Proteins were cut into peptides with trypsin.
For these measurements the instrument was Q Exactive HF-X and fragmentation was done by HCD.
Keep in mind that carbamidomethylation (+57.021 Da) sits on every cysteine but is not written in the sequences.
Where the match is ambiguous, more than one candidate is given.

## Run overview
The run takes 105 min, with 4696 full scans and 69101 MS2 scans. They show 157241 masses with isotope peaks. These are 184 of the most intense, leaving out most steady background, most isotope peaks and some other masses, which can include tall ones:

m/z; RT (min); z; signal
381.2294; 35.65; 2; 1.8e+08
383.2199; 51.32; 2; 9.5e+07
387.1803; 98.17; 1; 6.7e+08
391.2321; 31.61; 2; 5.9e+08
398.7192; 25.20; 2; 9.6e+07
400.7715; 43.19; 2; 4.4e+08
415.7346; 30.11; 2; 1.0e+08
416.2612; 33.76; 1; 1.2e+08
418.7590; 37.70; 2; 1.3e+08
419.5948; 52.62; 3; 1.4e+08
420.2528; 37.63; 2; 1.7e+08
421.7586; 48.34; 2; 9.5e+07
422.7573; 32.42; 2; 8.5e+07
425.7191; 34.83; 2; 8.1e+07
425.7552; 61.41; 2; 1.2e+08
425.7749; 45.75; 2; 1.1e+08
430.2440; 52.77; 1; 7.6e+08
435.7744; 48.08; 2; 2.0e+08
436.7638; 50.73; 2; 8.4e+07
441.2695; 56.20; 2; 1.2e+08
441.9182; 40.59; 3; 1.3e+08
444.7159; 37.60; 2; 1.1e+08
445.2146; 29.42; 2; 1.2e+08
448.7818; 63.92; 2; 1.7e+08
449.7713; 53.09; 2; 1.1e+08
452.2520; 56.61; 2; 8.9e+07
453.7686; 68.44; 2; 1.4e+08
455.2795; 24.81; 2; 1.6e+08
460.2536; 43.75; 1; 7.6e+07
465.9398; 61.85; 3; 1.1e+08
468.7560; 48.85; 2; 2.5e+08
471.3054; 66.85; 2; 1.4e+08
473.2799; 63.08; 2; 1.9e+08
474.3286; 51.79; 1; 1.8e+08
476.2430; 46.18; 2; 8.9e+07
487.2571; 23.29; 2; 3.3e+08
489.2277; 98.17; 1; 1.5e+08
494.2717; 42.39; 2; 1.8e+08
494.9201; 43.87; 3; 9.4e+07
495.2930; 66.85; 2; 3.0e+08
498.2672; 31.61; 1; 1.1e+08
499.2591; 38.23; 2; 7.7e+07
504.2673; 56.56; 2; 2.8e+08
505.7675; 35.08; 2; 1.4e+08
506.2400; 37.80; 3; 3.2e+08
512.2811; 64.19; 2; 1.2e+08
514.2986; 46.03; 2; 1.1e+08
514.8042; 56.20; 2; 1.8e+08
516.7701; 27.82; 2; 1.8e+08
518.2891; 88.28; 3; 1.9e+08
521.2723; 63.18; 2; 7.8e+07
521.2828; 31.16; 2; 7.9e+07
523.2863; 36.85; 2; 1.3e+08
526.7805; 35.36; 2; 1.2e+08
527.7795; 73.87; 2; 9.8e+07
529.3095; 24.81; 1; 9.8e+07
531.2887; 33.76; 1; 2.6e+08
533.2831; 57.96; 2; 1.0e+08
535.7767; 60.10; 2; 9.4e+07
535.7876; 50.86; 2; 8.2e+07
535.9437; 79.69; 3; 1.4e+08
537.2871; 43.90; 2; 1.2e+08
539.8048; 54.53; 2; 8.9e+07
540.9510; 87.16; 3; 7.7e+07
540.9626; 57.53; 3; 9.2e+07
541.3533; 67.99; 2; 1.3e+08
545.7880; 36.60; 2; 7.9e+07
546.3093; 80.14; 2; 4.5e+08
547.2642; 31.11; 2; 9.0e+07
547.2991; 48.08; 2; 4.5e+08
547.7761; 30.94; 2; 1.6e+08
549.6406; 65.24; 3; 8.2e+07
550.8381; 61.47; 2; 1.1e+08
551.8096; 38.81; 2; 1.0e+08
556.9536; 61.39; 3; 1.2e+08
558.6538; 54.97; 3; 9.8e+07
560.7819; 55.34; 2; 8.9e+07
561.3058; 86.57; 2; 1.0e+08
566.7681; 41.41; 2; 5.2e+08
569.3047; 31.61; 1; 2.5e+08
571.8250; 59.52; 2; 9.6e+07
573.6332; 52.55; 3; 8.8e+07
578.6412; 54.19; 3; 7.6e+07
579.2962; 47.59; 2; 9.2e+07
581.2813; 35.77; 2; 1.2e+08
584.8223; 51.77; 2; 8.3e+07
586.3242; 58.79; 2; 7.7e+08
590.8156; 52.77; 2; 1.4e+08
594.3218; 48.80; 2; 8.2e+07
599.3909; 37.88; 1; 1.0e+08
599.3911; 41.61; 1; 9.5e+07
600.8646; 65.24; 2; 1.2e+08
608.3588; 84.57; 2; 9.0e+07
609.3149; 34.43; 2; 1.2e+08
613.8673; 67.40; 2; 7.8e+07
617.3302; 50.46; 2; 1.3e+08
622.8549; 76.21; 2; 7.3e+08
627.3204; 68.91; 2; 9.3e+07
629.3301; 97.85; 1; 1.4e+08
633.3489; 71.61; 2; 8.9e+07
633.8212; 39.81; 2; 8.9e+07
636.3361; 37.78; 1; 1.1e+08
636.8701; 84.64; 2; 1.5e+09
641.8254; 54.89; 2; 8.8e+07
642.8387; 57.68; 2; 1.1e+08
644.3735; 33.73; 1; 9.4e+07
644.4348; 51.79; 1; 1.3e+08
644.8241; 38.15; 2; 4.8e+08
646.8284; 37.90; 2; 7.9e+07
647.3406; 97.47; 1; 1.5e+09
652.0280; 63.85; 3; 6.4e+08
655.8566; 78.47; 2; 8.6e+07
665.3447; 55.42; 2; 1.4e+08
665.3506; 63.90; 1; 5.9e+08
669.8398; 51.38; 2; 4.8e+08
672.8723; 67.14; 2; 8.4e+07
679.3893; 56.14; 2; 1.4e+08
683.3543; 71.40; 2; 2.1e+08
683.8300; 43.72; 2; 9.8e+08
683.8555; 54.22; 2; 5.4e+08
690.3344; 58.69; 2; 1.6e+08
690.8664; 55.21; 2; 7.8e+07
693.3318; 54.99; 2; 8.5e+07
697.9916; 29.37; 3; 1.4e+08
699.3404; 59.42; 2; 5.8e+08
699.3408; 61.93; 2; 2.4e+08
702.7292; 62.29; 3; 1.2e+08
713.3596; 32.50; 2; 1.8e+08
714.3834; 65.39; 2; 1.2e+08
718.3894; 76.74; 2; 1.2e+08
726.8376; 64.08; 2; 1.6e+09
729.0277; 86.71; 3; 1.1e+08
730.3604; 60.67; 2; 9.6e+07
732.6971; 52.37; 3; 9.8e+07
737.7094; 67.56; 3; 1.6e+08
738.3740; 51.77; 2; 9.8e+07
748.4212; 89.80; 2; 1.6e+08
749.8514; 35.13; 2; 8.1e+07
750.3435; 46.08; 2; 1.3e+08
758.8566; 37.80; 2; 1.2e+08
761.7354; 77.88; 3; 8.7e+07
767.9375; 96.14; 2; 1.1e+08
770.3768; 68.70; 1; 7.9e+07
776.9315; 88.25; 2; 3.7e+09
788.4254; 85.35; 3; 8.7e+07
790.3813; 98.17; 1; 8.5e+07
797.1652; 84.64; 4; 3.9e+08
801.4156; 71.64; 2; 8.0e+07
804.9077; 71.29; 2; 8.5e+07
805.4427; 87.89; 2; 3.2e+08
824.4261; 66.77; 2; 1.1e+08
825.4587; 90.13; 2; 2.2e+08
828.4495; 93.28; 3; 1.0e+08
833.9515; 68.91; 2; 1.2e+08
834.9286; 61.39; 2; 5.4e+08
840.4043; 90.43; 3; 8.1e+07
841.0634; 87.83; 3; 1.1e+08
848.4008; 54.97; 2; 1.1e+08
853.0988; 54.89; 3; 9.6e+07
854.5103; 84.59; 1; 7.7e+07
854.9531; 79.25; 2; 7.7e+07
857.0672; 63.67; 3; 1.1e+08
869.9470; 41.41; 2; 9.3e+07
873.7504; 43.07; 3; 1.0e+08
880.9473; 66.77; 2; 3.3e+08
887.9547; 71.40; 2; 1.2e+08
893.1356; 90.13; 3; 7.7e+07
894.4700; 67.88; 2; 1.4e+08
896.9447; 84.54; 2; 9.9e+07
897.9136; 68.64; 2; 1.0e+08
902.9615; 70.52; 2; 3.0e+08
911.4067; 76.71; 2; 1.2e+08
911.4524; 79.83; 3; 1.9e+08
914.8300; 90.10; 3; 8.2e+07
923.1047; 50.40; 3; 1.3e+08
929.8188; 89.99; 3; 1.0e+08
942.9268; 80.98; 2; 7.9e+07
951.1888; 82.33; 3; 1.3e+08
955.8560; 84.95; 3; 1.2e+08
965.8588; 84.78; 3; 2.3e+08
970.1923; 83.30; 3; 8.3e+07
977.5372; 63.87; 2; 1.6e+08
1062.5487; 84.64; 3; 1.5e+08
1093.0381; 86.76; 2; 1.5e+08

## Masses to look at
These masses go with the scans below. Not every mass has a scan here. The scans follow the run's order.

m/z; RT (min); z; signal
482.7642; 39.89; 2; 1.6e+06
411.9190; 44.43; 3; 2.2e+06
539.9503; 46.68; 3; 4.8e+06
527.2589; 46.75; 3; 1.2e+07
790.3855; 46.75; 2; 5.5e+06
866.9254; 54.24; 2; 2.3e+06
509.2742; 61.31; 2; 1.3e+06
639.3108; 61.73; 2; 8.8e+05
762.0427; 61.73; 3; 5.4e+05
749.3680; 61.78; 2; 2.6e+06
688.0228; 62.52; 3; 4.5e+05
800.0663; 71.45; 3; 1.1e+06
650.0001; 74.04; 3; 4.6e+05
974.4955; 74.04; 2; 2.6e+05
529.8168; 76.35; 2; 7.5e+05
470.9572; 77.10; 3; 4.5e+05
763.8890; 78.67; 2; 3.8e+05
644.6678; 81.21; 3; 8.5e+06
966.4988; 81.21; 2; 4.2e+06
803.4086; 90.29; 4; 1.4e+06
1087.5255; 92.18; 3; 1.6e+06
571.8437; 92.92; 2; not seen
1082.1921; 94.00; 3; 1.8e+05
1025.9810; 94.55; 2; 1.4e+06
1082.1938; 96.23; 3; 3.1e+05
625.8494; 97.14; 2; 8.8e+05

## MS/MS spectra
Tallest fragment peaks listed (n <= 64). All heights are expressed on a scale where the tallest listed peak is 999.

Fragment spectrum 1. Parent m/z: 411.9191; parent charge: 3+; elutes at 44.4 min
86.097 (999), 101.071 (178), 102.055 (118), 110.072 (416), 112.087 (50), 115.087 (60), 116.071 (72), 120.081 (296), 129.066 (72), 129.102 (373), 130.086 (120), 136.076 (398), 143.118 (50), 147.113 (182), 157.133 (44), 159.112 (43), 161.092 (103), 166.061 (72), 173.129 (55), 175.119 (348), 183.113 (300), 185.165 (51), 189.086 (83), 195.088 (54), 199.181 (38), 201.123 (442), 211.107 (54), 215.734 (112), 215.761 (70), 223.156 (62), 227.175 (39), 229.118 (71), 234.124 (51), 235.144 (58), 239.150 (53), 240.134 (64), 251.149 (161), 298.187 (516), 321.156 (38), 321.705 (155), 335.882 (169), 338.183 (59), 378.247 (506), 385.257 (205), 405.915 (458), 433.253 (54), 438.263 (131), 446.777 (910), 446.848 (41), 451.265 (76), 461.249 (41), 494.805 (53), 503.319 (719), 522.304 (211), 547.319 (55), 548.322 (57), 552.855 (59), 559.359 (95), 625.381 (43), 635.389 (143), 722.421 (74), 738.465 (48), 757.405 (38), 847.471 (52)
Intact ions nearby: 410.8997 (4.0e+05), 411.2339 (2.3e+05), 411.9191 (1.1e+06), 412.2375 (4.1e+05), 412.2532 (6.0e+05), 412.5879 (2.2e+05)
Interpreted peaks:
86.10,L/I immonium
446.78,y7++
503.32,y8++
298.19,y7+++
378.25,y6++
405.92,p-H2O+++
201.12,a2
110.07,H immonium
175.12,y1
385.26,y3
335.88,y8+++
251.15,IH internal
321.71,y5++
438.26,y7-NH3++
102.06,a1
229.12,b2
240.13,b4++
223.16,IH-CO internal
552.86,y9++
211.11,b2-H2O
494.81,y8-NH3++
112.09,R-NH3 immonium
738.47,y6-NH3
625.38,y5-NH3
461.25,b4-H2O
What it could be:
  EVIHLTRPLR	99%

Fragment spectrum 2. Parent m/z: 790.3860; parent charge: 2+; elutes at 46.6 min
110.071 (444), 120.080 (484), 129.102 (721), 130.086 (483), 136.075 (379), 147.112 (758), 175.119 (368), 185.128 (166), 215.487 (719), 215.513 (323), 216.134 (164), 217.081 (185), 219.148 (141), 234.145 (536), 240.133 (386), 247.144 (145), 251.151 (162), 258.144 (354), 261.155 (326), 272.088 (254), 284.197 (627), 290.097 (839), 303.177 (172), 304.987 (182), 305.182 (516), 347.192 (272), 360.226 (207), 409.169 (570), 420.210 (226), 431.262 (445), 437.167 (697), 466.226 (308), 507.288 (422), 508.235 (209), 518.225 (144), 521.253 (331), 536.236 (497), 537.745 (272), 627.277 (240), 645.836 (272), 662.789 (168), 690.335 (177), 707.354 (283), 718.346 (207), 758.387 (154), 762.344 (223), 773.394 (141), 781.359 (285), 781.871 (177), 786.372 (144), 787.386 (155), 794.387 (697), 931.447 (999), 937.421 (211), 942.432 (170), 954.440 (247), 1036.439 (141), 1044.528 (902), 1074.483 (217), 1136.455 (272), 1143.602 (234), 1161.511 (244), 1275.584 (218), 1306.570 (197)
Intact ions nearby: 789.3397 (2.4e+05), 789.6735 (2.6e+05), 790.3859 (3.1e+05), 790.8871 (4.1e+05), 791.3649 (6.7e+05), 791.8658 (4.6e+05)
Interpreted peaks:
931.45,y9
1044.53,y10
290.10,b3
147.11,y1
129.10,y1-H2O
437.17,b4
794.39,y8
409.17,a4
234.15,y2
305.18,y3
536.24,b5
120.08,F immonium
130.09,y1-NH3
110.07,H immonium
521.25,y5
466.23,y9++
707.35,y7
645.84,y12++
272.09,b3-H2O
1143.60,y11
420.21,y4
1275.58,b12
508.24,a5
360.23,FVL internal
217.08,TD internal
690.34,y7-NH3
781.87,p-NH3++
942.43,b9-H2O
216.13,y2-H2O
251.15,LH internal
758.39,a7
247.14,FV internal
518.23,b5-H2O
786.37,b7
219.15,FV-CO internal
What it could be:
  SSDFVLHSSVTDASK	99%

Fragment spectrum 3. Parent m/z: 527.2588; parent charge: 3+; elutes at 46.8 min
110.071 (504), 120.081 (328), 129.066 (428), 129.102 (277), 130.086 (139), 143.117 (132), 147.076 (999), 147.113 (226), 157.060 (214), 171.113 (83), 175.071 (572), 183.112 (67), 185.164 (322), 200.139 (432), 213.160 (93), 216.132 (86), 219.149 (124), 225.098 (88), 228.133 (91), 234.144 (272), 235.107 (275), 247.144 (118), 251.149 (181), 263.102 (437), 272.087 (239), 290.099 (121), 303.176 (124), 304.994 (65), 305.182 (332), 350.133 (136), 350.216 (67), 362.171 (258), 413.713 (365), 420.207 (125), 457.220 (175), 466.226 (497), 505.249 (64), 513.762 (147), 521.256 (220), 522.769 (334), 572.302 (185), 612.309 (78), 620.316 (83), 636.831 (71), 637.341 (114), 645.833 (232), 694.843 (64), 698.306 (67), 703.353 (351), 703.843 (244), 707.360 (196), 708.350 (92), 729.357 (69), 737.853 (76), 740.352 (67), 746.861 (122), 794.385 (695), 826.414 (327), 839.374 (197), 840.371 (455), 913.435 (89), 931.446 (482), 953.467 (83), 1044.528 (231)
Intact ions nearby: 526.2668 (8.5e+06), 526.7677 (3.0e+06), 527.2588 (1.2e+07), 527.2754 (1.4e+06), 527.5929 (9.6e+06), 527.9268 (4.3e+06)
The same neutral mass as scan 2, at another charge and at about the same time. Shared peaks include that scan's y4, y5, y7, y8, y9, y9++, y10 and y12++.
Interpreted peaks:
147.08,a2
794.39,y8
175.07,b2
110.07,H immonium
466.23,y9++
931.45,y9
263.10,DF internal
703.35,y13++
522.77,y10++
305.18,y3
120.08,F immonium
185.16,VL-CO internal
129.10,y1-H2O
235.11,DF-CO internal
234.14,y2
362.17,DFV internal
272.09,b3-H2O
645.83,y12++
1044.53,y10
147.11,y1
521.26,y5
157.06,b2-H2O
707.36,y7
572.30,y11++
251.15,LH internal
457.22,y9-H2O++
513.76,y10-H2O++
130.09,y1-NH3
350.13,SDF internal
420.21,y4
219.15,FV-CO internal
746.86,y14++
290.10,b3
247.14,FV internal
213.16,VL internal
913.44,y9-H2O
225.10,HS internal
216.13,y2-H2O
620.32,y6
737.85,y14-H2O++
636.83,y12-H2O++
350.22,VLH internal
694.84,y13-NH3++
What it could be:
  SSDFVLHSSVTDASK	99%

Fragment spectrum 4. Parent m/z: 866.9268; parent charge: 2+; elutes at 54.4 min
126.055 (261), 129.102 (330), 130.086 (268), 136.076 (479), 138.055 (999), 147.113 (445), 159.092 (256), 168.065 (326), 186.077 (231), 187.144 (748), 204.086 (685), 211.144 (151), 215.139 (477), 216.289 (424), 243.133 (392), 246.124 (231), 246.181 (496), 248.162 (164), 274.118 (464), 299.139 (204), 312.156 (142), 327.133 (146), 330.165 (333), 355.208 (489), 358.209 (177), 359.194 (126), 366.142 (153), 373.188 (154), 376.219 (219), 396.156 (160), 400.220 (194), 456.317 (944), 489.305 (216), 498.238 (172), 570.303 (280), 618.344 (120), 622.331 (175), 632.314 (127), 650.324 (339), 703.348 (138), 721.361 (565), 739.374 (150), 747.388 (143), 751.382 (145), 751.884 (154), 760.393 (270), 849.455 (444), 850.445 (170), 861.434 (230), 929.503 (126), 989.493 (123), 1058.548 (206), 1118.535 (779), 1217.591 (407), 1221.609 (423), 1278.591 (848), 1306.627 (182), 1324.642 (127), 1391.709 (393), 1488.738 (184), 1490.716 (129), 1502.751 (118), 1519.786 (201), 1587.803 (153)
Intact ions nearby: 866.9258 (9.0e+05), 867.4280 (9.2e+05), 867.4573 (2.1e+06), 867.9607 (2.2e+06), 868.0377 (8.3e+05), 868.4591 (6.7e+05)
Interpreted peaks: no ion series assigned
What it could be: no confident match

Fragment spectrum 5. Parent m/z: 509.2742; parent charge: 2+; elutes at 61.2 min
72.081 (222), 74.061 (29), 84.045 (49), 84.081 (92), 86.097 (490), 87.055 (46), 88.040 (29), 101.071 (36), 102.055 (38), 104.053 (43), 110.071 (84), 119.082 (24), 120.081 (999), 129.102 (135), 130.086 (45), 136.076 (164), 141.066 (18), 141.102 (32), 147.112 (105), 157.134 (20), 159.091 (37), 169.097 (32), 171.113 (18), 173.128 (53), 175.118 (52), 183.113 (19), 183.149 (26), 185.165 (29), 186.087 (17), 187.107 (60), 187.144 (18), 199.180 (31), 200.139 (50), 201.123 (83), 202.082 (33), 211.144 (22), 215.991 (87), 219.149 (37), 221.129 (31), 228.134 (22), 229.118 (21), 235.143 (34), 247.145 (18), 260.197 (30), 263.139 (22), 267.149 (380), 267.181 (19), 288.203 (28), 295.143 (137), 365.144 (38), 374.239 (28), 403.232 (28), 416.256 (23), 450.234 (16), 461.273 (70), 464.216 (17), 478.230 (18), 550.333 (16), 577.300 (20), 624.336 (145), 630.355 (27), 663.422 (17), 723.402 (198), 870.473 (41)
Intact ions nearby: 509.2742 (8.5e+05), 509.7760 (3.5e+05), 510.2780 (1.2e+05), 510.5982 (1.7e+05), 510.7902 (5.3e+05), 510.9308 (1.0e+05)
Interpreted peaks:
120.08,F immonium
86.10,L/I immonium
267.15,a2
72.08,V immonium
723.40,y6
136.08,Y immonium
624.34,y5
295.14,b2
129.10,y1-H2O
147.11,y1
84.08,K-NH3 immonium
461.27,y4
200.14,NL-CO internal
87.06,N immonium
130.09,y1-NH3
870.47,y7
365.14,YSN internal
219.15,FV-CO internal
235.14,VY-CO internal
202.08,SN internal
260.20,y2
374.24,y3
263.14,VY internal
228.13,NL internal
478.23,YSNL internal
247.15,FV internal
464.22,VYSN internal
What it could be:
  FFVYSNLK	99%

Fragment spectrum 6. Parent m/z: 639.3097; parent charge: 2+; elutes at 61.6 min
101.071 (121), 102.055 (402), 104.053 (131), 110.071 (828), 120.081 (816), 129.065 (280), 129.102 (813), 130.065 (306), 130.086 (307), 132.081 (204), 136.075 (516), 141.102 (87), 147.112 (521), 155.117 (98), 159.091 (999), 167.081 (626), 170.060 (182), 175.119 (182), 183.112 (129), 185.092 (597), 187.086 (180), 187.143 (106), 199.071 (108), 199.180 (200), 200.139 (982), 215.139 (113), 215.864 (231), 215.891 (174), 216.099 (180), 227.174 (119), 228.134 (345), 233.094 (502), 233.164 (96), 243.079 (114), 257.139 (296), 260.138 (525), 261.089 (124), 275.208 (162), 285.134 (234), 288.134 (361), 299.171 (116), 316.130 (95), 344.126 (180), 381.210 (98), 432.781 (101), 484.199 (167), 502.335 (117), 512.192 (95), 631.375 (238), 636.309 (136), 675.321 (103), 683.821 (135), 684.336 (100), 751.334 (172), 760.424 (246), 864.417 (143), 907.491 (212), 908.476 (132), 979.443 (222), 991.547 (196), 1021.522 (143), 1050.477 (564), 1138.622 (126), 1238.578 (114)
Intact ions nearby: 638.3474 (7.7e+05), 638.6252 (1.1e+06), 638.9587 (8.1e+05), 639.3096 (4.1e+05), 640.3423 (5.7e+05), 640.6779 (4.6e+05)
Interpreted peaks:
200.14,a2
120.08,F immonium
1050.48,y9
102.06,E immonium
228.13,b2
979.44,y8
175.12,y1
751.33,y6
864.42,y7
636.31,y5
299.17,b3
What it could be:
  NIADLDEFANR	99%

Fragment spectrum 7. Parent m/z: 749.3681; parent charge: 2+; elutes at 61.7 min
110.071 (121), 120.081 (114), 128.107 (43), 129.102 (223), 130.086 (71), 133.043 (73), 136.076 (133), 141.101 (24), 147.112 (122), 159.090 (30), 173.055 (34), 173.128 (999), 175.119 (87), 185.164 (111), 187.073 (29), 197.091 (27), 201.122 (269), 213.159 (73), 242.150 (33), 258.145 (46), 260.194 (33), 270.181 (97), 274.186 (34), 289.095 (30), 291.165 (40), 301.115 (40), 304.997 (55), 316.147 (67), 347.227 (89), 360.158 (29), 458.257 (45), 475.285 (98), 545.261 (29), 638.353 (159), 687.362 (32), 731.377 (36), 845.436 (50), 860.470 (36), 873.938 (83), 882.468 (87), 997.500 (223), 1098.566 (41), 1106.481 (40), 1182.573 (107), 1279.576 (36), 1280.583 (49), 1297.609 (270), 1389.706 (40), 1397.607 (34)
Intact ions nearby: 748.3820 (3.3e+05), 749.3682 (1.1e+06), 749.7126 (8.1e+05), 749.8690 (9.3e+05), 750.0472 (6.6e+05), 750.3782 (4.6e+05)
Interpreted peaks:
173.13,a2
1297.61,y11
201.12,b2
997.50,y8
129.10,y1-H2O
638.35,y5
136.08,Y immonium
147.11,y1
1182.57,y10
475.29,y4
347.23,y3
882.47,y7
130.09,y1-NH3
316.15,b3
1280.58,y11-NH3
458.26,y4-NH3
301.12,DGQ internal
1279.58,y11-H2O
173.06,DG internal
260.19,y2
360.16,DML internal
What it could be:
  TVDGQDMLYQSLK	99%

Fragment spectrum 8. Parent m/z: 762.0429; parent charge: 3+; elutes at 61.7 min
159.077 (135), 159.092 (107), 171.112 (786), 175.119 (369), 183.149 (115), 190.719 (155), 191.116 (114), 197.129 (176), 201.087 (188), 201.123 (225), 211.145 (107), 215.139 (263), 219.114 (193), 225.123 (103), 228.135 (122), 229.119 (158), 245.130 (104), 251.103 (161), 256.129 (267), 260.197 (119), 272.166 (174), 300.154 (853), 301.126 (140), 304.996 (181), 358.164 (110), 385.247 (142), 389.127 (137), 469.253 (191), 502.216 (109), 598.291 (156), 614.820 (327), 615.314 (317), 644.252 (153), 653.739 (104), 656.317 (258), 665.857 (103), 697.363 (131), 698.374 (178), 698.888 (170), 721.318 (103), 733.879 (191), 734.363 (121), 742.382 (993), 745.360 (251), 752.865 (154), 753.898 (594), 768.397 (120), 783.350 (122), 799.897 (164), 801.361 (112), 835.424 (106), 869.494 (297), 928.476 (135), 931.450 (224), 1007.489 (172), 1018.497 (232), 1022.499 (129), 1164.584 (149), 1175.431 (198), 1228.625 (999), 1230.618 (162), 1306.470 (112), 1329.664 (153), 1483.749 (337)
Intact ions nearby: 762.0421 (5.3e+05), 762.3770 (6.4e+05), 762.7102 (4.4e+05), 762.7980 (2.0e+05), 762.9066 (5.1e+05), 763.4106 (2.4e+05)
Interpreted peaks: no ion series assigned
What it could be: no reliable match

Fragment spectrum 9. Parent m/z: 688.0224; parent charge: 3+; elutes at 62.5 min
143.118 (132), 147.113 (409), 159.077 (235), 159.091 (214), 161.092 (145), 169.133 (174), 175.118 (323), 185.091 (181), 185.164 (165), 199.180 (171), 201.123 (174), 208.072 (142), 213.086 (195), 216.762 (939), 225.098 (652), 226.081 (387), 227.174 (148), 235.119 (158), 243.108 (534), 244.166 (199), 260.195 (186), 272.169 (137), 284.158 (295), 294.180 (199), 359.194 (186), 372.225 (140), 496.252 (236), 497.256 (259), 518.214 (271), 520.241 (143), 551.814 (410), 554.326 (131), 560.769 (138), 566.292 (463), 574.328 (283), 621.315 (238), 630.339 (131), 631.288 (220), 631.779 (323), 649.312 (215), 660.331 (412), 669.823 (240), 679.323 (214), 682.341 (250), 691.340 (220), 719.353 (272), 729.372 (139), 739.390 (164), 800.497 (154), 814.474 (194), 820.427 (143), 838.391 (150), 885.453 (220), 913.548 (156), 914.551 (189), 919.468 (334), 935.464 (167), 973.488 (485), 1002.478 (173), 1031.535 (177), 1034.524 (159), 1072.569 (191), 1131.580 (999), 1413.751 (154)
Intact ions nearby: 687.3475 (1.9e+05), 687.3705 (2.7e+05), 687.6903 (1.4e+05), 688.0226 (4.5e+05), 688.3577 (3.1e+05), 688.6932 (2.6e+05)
Interpreted peaks:
225.10,b2
919.47,y16++
175.12,y1
631.78,b11++
574.33,y5
518.21,b9++
682.34,p-NH3+++
631.29,b6-H2O
649.31,b6
679.32,b12-H2O++
914.55,y8
935.46,b17-H2O++
1413.75,y12
800.50,y7
What it could be:
  SHSLSHPQ(deam)CINIIAQSLR	80%

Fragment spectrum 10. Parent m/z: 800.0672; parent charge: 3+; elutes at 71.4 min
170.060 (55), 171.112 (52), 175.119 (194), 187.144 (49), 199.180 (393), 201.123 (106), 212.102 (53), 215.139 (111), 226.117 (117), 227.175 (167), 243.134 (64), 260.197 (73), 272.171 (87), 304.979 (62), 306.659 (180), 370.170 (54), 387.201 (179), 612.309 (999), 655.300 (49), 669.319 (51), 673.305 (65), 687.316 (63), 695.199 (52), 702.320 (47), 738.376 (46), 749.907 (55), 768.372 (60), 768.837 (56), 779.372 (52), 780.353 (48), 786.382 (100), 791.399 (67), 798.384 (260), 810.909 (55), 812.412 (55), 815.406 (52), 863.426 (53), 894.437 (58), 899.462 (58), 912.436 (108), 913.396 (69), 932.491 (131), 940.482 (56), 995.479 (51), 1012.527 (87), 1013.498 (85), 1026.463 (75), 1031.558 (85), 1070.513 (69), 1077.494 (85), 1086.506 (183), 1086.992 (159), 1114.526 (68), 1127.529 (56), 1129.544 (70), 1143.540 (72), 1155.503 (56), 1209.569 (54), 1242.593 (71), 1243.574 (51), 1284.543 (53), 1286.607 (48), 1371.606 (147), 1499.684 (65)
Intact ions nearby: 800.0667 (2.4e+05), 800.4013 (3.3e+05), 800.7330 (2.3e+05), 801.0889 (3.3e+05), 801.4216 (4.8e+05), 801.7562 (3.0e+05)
Interpreted peaks: no ion series assigned
What it could be: no reliable match

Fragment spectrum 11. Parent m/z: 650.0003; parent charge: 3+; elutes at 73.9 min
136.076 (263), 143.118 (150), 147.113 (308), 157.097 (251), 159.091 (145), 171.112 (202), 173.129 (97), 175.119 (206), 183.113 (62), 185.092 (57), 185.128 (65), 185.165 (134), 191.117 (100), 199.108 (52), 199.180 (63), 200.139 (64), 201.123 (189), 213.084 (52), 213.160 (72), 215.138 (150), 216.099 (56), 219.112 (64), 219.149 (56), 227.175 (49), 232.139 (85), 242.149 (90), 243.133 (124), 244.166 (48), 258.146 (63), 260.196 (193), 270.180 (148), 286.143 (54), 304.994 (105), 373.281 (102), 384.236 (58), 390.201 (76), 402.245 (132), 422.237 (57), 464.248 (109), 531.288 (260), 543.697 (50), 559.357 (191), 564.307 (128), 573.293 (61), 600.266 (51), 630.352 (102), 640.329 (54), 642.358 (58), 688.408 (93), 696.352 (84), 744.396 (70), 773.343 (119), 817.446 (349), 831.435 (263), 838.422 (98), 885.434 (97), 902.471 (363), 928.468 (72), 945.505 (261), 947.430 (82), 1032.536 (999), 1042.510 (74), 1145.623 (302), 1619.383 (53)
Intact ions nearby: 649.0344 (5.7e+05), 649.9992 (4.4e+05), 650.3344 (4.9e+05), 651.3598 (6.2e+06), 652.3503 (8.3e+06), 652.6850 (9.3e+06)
Interpreted peaks:
902.47,y9
831.44,y8
531.29,y5
175.12,y1
171.11,b2
143.12,a2
402.25,y4
630.35,y6
885.43,y9-NH3
242.15,b3
232.14,y2
744.40,y7
258.15,VAS internal
384.24,y4-H2O
What it could be:
  VAADTTLM(ox)QVASNVEAVGR	99%

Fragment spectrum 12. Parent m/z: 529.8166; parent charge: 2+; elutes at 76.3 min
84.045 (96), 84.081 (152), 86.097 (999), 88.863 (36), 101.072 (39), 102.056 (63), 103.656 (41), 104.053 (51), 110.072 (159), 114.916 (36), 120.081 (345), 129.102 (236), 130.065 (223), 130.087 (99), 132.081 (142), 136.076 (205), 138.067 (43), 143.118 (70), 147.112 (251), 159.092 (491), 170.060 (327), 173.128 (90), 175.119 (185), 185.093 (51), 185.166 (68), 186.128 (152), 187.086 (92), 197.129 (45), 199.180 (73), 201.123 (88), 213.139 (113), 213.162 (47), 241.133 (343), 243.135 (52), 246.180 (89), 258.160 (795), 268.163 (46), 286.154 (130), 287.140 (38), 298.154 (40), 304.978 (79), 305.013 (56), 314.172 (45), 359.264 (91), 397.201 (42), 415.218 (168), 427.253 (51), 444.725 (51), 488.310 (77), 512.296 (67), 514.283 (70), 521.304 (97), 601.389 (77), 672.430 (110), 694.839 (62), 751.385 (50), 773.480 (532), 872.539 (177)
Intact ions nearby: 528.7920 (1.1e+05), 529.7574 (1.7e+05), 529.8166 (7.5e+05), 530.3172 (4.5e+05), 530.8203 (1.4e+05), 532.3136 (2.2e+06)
Interpreted peaks:
86.10,L/I immonium
258.16,a2
773.48,y7
159.09,W immonium
147.11,y1
129.10,y1-H2O
872.54,y8
415.22,TALE internal
84.08,K-NH3 immonium
286.15,b2
672.43,y6
130.09,y1-NH3
521.30,p-NH3++
84.05,E-H2O immonium
359.26,y3
173.13,VT-CO internal
246.18,y2
201.12,VT internal
601.39,y5
488.31,y4
102.06,E immonium
243.14,LE internal
427.25,ALEL internal
314.17,ALE internal
What it could be:
  WVTALELVK	99%

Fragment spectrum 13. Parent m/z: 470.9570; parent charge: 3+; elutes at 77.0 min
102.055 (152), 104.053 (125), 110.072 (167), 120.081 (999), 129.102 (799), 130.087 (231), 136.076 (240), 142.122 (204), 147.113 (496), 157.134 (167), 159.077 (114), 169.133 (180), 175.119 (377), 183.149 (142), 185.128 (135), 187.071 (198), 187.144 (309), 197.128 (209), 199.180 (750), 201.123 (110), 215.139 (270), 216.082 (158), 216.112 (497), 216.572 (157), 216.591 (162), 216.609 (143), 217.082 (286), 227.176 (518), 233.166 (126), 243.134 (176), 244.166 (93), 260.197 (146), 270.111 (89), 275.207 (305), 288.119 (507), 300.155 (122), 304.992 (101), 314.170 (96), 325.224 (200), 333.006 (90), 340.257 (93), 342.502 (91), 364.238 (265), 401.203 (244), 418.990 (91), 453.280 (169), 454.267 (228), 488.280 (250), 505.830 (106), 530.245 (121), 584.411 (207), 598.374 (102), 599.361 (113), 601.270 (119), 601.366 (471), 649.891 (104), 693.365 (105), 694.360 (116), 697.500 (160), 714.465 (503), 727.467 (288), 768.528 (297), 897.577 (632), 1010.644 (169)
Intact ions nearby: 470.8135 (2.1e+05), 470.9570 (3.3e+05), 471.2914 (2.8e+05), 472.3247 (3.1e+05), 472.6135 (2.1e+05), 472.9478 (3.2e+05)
Interpreted peaks:
129.10,y1-H2O
897.58,y8
288.12,TDA internal
147.11,y1
187.14,a2
275.21,y2
768.53,y7
215.14,b2
401.20,b4
130.09,y1-NH3
197.13,b2-H2O
584.41,y5
325.22,PVK internal
1010.64,y9
697.50,y6
102.06,E immonium
300.16,DAL internal
505.83,y9++
314.17,ALE internal
What it could be:
  ITDALEALLPVKK	99%

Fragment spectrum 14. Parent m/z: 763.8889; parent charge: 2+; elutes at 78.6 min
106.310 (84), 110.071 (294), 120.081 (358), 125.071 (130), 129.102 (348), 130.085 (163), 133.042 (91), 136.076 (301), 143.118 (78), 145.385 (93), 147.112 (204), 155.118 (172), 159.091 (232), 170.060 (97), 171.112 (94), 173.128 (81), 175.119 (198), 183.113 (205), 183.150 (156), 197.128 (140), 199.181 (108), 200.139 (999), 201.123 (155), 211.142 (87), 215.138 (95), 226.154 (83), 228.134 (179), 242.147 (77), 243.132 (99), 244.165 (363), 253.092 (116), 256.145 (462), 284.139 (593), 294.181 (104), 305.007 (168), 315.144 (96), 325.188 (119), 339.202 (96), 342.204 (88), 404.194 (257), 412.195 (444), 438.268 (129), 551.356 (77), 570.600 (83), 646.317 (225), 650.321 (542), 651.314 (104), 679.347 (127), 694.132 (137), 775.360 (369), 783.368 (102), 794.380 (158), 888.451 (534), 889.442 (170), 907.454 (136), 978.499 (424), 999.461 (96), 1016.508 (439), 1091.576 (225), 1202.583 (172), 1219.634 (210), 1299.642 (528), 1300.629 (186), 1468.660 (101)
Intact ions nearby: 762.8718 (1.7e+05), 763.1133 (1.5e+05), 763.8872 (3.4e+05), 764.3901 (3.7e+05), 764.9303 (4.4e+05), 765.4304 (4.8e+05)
Interpreted peaks:
200.14,a2
650.32,y10++
888.45,y7
1299.64,y10
412.20,PWQ internal
1016.51,y8
775.36,y6
244.17,y2
129.10,y1-H2O
404.19,y3
159.09,W immonium
646.32,y5
147.11,y1
228.13,b2
1202.58,y9
130.09,y1-NH3
325.19,b3
783.37,PWQLEE internal
133.04,C(cam) immonium
226.15,y2-H2O
What it could be:
  NLPWQLEELCPK	99%

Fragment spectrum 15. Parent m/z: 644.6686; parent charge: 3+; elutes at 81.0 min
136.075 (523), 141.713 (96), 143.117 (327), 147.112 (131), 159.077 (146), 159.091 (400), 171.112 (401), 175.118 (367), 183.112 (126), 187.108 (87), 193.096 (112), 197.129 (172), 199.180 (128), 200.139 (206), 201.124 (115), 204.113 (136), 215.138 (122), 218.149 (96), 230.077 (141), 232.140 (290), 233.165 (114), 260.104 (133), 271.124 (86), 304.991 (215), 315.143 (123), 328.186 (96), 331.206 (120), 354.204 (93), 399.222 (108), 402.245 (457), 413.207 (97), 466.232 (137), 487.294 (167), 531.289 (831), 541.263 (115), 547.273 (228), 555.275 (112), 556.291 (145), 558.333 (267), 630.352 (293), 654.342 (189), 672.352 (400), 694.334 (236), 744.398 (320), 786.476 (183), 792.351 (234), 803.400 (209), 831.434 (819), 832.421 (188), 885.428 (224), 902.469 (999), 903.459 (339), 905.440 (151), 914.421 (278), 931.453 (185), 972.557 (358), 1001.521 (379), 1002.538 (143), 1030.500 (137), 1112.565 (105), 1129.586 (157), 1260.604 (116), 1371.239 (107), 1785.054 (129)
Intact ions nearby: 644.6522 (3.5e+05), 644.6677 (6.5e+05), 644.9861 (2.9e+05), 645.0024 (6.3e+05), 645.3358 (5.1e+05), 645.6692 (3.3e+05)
Against scan 11, the neutral mass is about 16.00 Da lighter. The peaks in common include scan 11's y1, y2, y4, y5, y6, y7, y8 and y9.
Interpreted peaks:
902.47,y9
531.29,y5
831.43,y8
402.25,y4
171.11,b2
672.35,b7
1001.52,y10
175.12,y1
903.46,a9
143.12,a2
744.40,y7
630.35,y6
232.14,y2
914.42,b9-NH3
885.43,y9-NH3
803.40,b8
654.34,b7-H2O
931.45,b9
197.13,TL-H2O internal
1129.59,y11
159.08,AS internal
556.29,y11-H2O++
260.10,MQ internal
215.14,TL internal
331.21,y3
541.26,b6-H2O
399.22,VEAV internal
1112.57,y11-NH3
What it could be:
  VAADTTLMQVASNVEAVGR	99%

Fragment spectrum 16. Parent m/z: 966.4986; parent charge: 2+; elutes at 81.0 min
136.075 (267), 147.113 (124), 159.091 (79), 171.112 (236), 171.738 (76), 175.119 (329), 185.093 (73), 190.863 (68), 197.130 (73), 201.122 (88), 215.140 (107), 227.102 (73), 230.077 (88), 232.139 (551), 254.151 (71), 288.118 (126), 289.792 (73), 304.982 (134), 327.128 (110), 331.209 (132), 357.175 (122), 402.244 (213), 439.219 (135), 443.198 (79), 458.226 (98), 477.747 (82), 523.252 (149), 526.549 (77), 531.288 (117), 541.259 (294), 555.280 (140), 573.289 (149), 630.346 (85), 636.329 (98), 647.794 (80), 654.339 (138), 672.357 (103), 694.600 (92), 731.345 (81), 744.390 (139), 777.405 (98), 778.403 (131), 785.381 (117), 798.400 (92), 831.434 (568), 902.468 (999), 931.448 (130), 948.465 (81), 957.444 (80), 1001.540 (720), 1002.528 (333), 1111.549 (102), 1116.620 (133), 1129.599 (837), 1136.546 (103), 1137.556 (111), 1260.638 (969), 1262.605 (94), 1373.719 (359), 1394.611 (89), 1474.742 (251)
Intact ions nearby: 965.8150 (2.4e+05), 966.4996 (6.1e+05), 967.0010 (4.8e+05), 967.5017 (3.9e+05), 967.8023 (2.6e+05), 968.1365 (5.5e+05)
The same neutral mass as scan 15, in a different charge state and at about the same time. Shared peaks include that scan's y4, y5, y6, y7, y8, y9, y10 and y11.
Interpreted peaks:
902.47,y9
1260.64,y12
1129.60,y11
1001.54,y10
831.43,y8
232.14,y2
1373.72,y13
175.12,y1
541.26,b6-H2O
1474.74,y14
171.11,b2
402.24,y4
744.39,y7
654.34,b7-H2O
331.21,y3
931.45,b9
288.12,ADT internal
357.18,b4
531.29,y5
785.38,b8-H2O
215.14,TL internal
672.36,b7
458.23,b5
630.35,y6
197.13,TL-H2O internal
What it could be:
  VAADTTLMQVASNVEAVGR	99%

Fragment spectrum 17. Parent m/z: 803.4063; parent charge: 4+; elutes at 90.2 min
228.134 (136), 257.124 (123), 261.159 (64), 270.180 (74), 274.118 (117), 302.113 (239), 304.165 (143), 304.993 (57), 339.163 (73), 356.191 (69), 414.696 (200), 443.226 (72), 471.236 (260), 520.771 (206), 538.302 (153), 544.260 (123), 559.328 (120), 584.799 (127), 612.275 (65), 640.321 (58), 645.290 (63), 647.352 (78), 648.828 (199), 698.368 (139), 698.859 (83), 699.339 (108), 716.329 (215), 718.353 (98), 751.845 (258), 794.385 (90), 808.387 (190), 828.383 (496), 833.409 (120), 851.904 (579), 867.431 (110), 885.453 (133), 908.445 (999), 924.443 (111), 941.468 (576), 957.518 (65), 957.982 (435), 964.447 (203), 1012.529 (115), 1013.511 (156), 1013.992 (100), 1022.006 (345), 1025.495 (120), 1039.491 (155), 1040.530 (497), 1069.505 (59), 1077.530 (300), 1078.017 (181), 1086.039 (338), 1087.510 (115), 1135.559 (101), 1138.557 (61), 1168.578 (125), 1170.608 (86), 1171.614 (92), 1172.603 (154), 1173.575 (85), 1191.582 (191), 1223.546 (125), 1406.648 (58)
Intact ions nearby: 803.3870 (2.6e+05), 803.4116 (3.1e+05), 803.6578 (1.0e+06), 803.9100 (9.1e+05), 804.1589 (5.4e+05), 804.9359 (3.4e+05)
Interpreted peaks:
908.45,y16++
851.90,y15++
941.47,b8
1040.53,b9
828.38,b7
957.98,y17++
1022.01,y18++
1086.04,y19++
1077.53,y19-NH3++
471.24,b8++
751.85,y13++
716.33,y12++
520.77,b9++
414.70,b7++
648.83,b11++
808.39,y14++
698.37,b12++
228.13,VQ internal
885.45,y7
584.80,b10++
1168.58,b10
257.12,QQ internal
544.26,y9++
559.33,y4
1087.51,y9
924.44,b8-NH3
867.43,y7-H2O
699.34,b6
1135.56,y20++
718.35,y25++++
443.23,y7++
356.19,VQQ internal
1069.51,y9-H2O
640.32,b11-NH3++
What it could be:
  RPSETQELVQQVLSLATQDSDNPDLRDR	99%

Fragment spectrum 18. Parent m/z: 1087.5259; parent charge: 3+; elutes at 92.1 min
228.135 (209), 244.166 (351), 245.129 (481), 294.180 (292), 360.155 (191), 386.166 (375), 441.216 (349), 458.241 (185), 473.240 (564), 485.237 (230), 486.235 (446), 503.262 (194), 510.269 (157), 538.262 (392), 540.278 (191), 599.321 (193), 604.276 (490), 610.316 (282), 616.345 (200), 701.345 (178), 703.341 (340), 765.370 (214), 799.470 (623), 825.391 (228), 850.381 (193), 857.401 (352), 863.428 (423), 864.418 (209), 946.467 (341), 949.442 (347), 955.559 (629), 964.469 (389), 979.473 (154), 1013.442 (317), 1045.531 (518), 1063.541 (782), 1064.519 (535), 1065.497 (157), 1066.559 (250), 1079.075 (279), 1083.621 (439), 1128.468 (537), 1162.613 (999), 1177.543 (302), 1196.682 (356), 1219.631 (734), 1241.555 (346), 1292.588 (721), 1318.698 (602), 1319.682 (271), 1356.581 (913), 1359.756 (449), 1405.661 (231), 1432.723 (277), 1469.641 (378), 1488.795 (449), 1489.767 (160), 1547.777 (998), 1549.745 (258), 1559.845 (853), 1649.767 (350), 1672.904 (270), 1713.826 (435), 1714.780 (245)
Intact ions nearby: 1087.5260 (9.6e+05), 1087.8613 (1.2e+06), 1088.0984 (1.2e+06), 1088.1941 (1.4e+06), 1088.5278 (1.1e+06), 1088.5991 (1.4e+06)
Interpreted peaks:
1162.61,b11
1547.78,b15
1356.58,y10
1063.54,b10
1219.63,b12
1292.59,y10-CH4SO
1318.70,b13
473.24,DPFI internal
1128.47,y8
1045.53,b10-H2O
604.28,y4
245.13,PF internal
863.43,b8
538.26,b5
964.47,b9
386.17,GVND internal
857.40,y13++
244.17,a3
441.22,y3
949.44,y7-CH4SO
1241.56,y9
946.47,b9-H2O
703.34,y5
1013.44,y7
294.18,y2
610.32,b12++
1432.72,b14
1405.66,y11-CH4SO
765.37,b15-H2O++
850.38,y6
540.28,y4-CH4SO
360.16,DPF internal
701.35,PFIDLD internal
510.27,a5
What it could be:
  ASLEHPEVTVVGVNDPFIDLDYM(ox)VYM(ox)FK	99%

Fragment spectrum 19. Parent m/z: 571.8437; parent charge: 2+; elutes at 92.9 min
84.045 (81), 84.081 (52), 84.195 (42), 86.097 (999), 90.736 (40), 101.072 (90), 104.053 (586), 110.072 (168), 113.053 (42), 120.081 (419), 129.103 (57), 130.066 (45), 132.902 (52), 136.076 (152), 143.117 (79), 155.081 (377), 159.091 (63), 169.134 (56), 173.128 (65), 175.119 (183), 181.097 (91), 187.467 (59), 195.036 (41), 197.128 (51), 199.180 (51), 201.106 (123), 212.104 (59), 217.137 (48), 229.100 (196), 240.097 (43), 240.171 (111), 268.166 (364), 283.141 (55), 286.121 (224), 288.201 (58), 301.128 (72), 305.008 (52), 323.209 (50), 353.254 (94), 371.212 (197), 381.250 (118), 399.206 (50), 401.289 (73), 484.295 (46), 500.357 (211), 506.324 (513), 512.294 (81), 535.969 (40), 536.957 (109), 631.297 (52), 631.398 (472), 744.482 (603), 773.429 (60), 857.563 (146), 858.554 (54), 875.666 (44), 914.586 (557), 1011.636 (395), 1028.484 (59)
Interpreted peaks:
86.10,L/I immonium
744.48,y6
104.05,M immonium
914.59,y8
506.32,y9++
631.40,y5
1011.64,y9
155.08,PG internal
268.17,PGL internal
286.12,b3
500.36,y4
371.21,a4
229.10,b2
175.12,y1
857.56,y7
201.11,a2
381.25,PGLL internal
512.29,b5
401.29,y3
288.20,y2
399.21,b4
484.30,a5
What it could be:
  MPGLLMVIIR	99%

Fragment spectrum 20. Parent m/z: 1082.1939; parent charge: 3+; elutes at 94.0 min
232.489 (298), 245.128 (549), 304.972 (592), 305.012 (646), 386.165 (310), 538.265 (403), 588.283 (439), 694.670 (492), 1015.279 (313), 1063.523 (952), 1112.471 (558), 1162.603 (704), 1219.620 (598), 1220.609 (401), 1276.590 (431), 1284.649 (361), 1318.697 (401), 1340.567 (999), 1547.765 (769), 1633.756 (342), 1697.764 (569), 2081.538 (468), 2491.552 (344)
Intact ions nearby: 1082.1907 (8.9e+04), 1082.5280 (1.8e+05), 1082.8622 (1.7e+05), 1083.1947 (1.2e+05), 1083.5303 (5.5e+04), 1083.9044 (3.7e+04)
Relative to scan 18, the neutral mass is about 16.00 Da lighter. Shared peaks include scan 18's b5, b10, b11, b12, b13 and b15. Shifted by that mass: that scan's y4 to 588.28, y8 to 1112.47, y10 to 1340.57.
Interpreted peaks:
1340.57,y10
1063.52,b10
1547.77,b15
1162.60,b11
1219.62,b12
1697.76,y13
1112.47,y8
245.13,PF internal
588.28,y4
1276.59,y10-CH4SO
538.27,b5
1318.70,b13
386.17,GVND internal
What it could be:
  ASLEHPEVTVVGVNDPFIDLDYM(ox)VYMFK	90%

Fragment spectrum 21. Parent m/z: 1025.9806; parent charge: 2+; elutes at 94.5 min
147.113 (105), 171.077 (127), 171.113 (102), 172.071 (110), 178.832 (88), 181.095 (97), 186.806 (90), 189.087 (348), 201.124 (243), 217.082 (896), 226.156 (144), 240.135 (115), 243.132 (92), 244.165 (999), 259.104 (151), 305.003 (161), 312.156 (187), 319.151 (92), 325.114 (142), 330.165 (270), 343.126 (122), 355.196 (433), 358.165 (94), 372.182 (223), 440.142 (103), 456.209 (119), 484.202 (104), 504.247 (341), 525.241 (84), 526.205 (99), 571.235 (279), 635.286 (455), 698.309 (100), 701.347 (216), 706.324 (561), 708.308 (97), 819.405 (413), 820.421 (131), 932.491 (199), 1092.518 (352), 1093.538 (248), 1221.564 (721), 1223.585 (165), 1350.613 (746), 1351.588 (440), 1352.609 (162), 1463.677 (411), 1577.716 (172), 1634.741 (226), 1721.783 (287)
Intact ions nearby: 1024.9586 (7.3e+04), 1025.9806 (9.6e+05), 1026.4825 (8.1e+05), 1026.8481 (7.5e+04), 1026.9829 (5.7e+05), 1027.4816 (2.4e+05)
Interpreted peaks: no ion series assigned
What it could be: unknown

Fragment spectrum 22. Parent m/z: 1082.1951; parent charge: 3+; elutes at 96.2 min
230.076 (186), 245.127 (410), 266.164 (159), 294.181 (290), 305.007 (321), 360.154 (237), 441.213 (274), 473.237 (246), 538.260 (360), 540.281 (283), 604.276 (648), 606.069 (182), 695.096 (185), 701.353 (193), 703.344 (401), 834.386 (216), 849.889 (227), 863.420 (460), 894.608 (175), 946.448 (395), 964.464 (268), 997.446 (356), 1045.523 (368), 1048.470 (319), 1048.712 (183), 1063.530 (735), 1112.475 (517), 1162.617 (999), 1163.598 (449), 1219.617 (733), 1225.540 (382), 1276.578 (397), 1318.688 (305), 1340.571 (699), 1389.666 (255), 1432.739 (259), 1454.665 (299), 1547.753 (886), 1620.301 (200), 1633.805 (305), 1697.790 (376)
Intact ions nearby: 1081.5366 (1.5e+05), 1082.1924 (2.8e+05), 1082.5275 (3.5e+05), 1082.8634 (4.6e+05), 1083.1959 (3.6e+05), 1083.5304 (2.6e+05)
Same precursor as scan 20, but 2 min later. A modification may sit on another residue here, which would move the fragments between the two sites. Shared peaks include scan 20's b10, b11, b12, b13, b15, y8, y10 and y13.
Interpreted peaks:
1162.62,b11
1547.75,b15
1063.53,b10
1219.62,b12
1340.57,y10
604.28,y4
1112.48,y8
863.42,b8
245.13,PF internal
703.34,y5
1276.58,y10-CH4SO
946.45,b9-H2O
1225.54,y9
1697.79,y13
1045.52,b10-H2O
538.26,b5
997.45,y7
1048.47,y8-CH4SO
1318.69,b13
294.18,y2
540.28,y4-CH4SO
441.21,y3
964.46,b9
1432.74,b14
1389.67,y11-CH4SO
473.24,DPFI internal
360.15,DPF internal
834.39,y6
230.08,ND internal
What it could be:
  ASLEHPEVTVVGVNDPFIDLDYMVYM(ox)FK	99%

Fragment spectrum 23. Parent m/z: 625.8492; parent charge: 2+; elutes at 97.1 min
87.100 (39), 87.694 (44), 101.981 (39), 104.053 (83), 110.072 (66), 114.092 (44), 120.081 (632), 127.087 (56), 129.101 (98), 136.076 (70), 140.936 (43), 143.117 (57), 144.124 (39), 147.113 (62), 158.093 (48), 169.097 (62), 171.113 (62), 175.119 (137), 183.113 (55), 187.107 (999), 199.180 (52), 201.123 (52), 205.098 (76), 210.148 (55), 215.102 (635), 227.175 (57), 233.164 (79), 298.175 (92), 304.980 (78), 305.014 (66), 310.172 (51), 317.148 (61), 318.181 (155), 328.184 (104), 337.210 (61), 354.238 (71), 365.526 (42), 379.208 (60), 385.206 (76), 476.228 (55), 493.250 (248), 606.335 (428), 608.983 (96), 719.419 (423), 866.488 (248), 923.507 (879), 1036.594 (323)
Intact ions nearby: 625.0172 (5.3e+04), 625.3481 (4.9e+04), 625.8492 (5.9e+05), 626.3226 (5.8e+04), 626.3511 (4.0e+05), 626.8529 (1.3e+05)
Interpreted peaks:
187.11,a2
923.51,y8
215.10,b2
120.08,F immonium
606.34,y5
719.42,y6
1036.59,y9
493.25,y4
866.49,y7
318.18,IGF internal
175.12,y1
328.18,b3
385.21,b4
205.10,GF internal
171.11,IG internal
379.21,y3
143.12,IG-CO internal
227.18,LL internal
476.23,y4-NH3
199.18,LL-CO internal
310.17,b3-H2O
158.09,y1-NH3
What it could be:
  DVIGFLLNGFR	99%

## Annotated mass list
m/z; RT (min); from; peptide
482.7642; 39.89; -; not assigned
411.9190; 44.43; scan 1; EVIHLTRPLR
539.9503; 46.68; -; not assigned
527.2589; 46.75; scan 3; SSDFVLHSSVTDASK
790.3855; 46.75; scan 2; SSDFVLHSSVTDASK
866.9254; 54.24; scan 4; not assigned
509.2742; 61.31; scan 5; FFVYSNLK
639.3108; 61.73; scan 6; NIADLDEFANR
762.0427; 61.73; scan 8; not assigned
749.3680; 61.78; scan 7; TVDGQDMLYQSLK
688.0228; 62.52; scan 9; SHSLSHPQ(deam)CINIIAQSLR (uncertain)
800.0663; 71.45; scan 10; not assigned
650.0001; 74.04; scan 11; VAADTTLM(ox)QVASNVEAVGR
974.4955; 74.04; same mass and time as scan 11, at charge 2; VAADTTLM(ox)QVASNVEAVGR
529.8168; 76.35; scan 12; WVTALELVK
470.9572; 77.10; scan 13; ITDALEALLPVKK
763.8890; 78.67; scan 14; NLPWQLEELCPK
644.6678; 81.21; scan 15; VAADTTLMQVASNVEAVGR
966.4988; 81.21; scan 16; VAADTTLMQVASNVEAVGR
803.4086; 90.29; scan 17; RPSETQELVQQVLSLATQDSDNPDLRDR
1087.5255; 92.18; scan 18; ASLEHPEVTVVGVNDPFIDLDYM(ox)VYM(ox)FK
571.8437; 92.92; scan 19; MPGLLMVIIR
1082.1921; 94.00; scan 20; ASLEHPEVTVVGVNDPFIDLDYM(ox)VYMFK
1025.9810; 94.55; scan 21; not assigned
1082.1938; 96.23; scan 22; ASLEHPEVTVVGVNDPFIDLDYMVYM(ox)FK
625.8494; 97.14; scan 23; DVIGFLLNGFR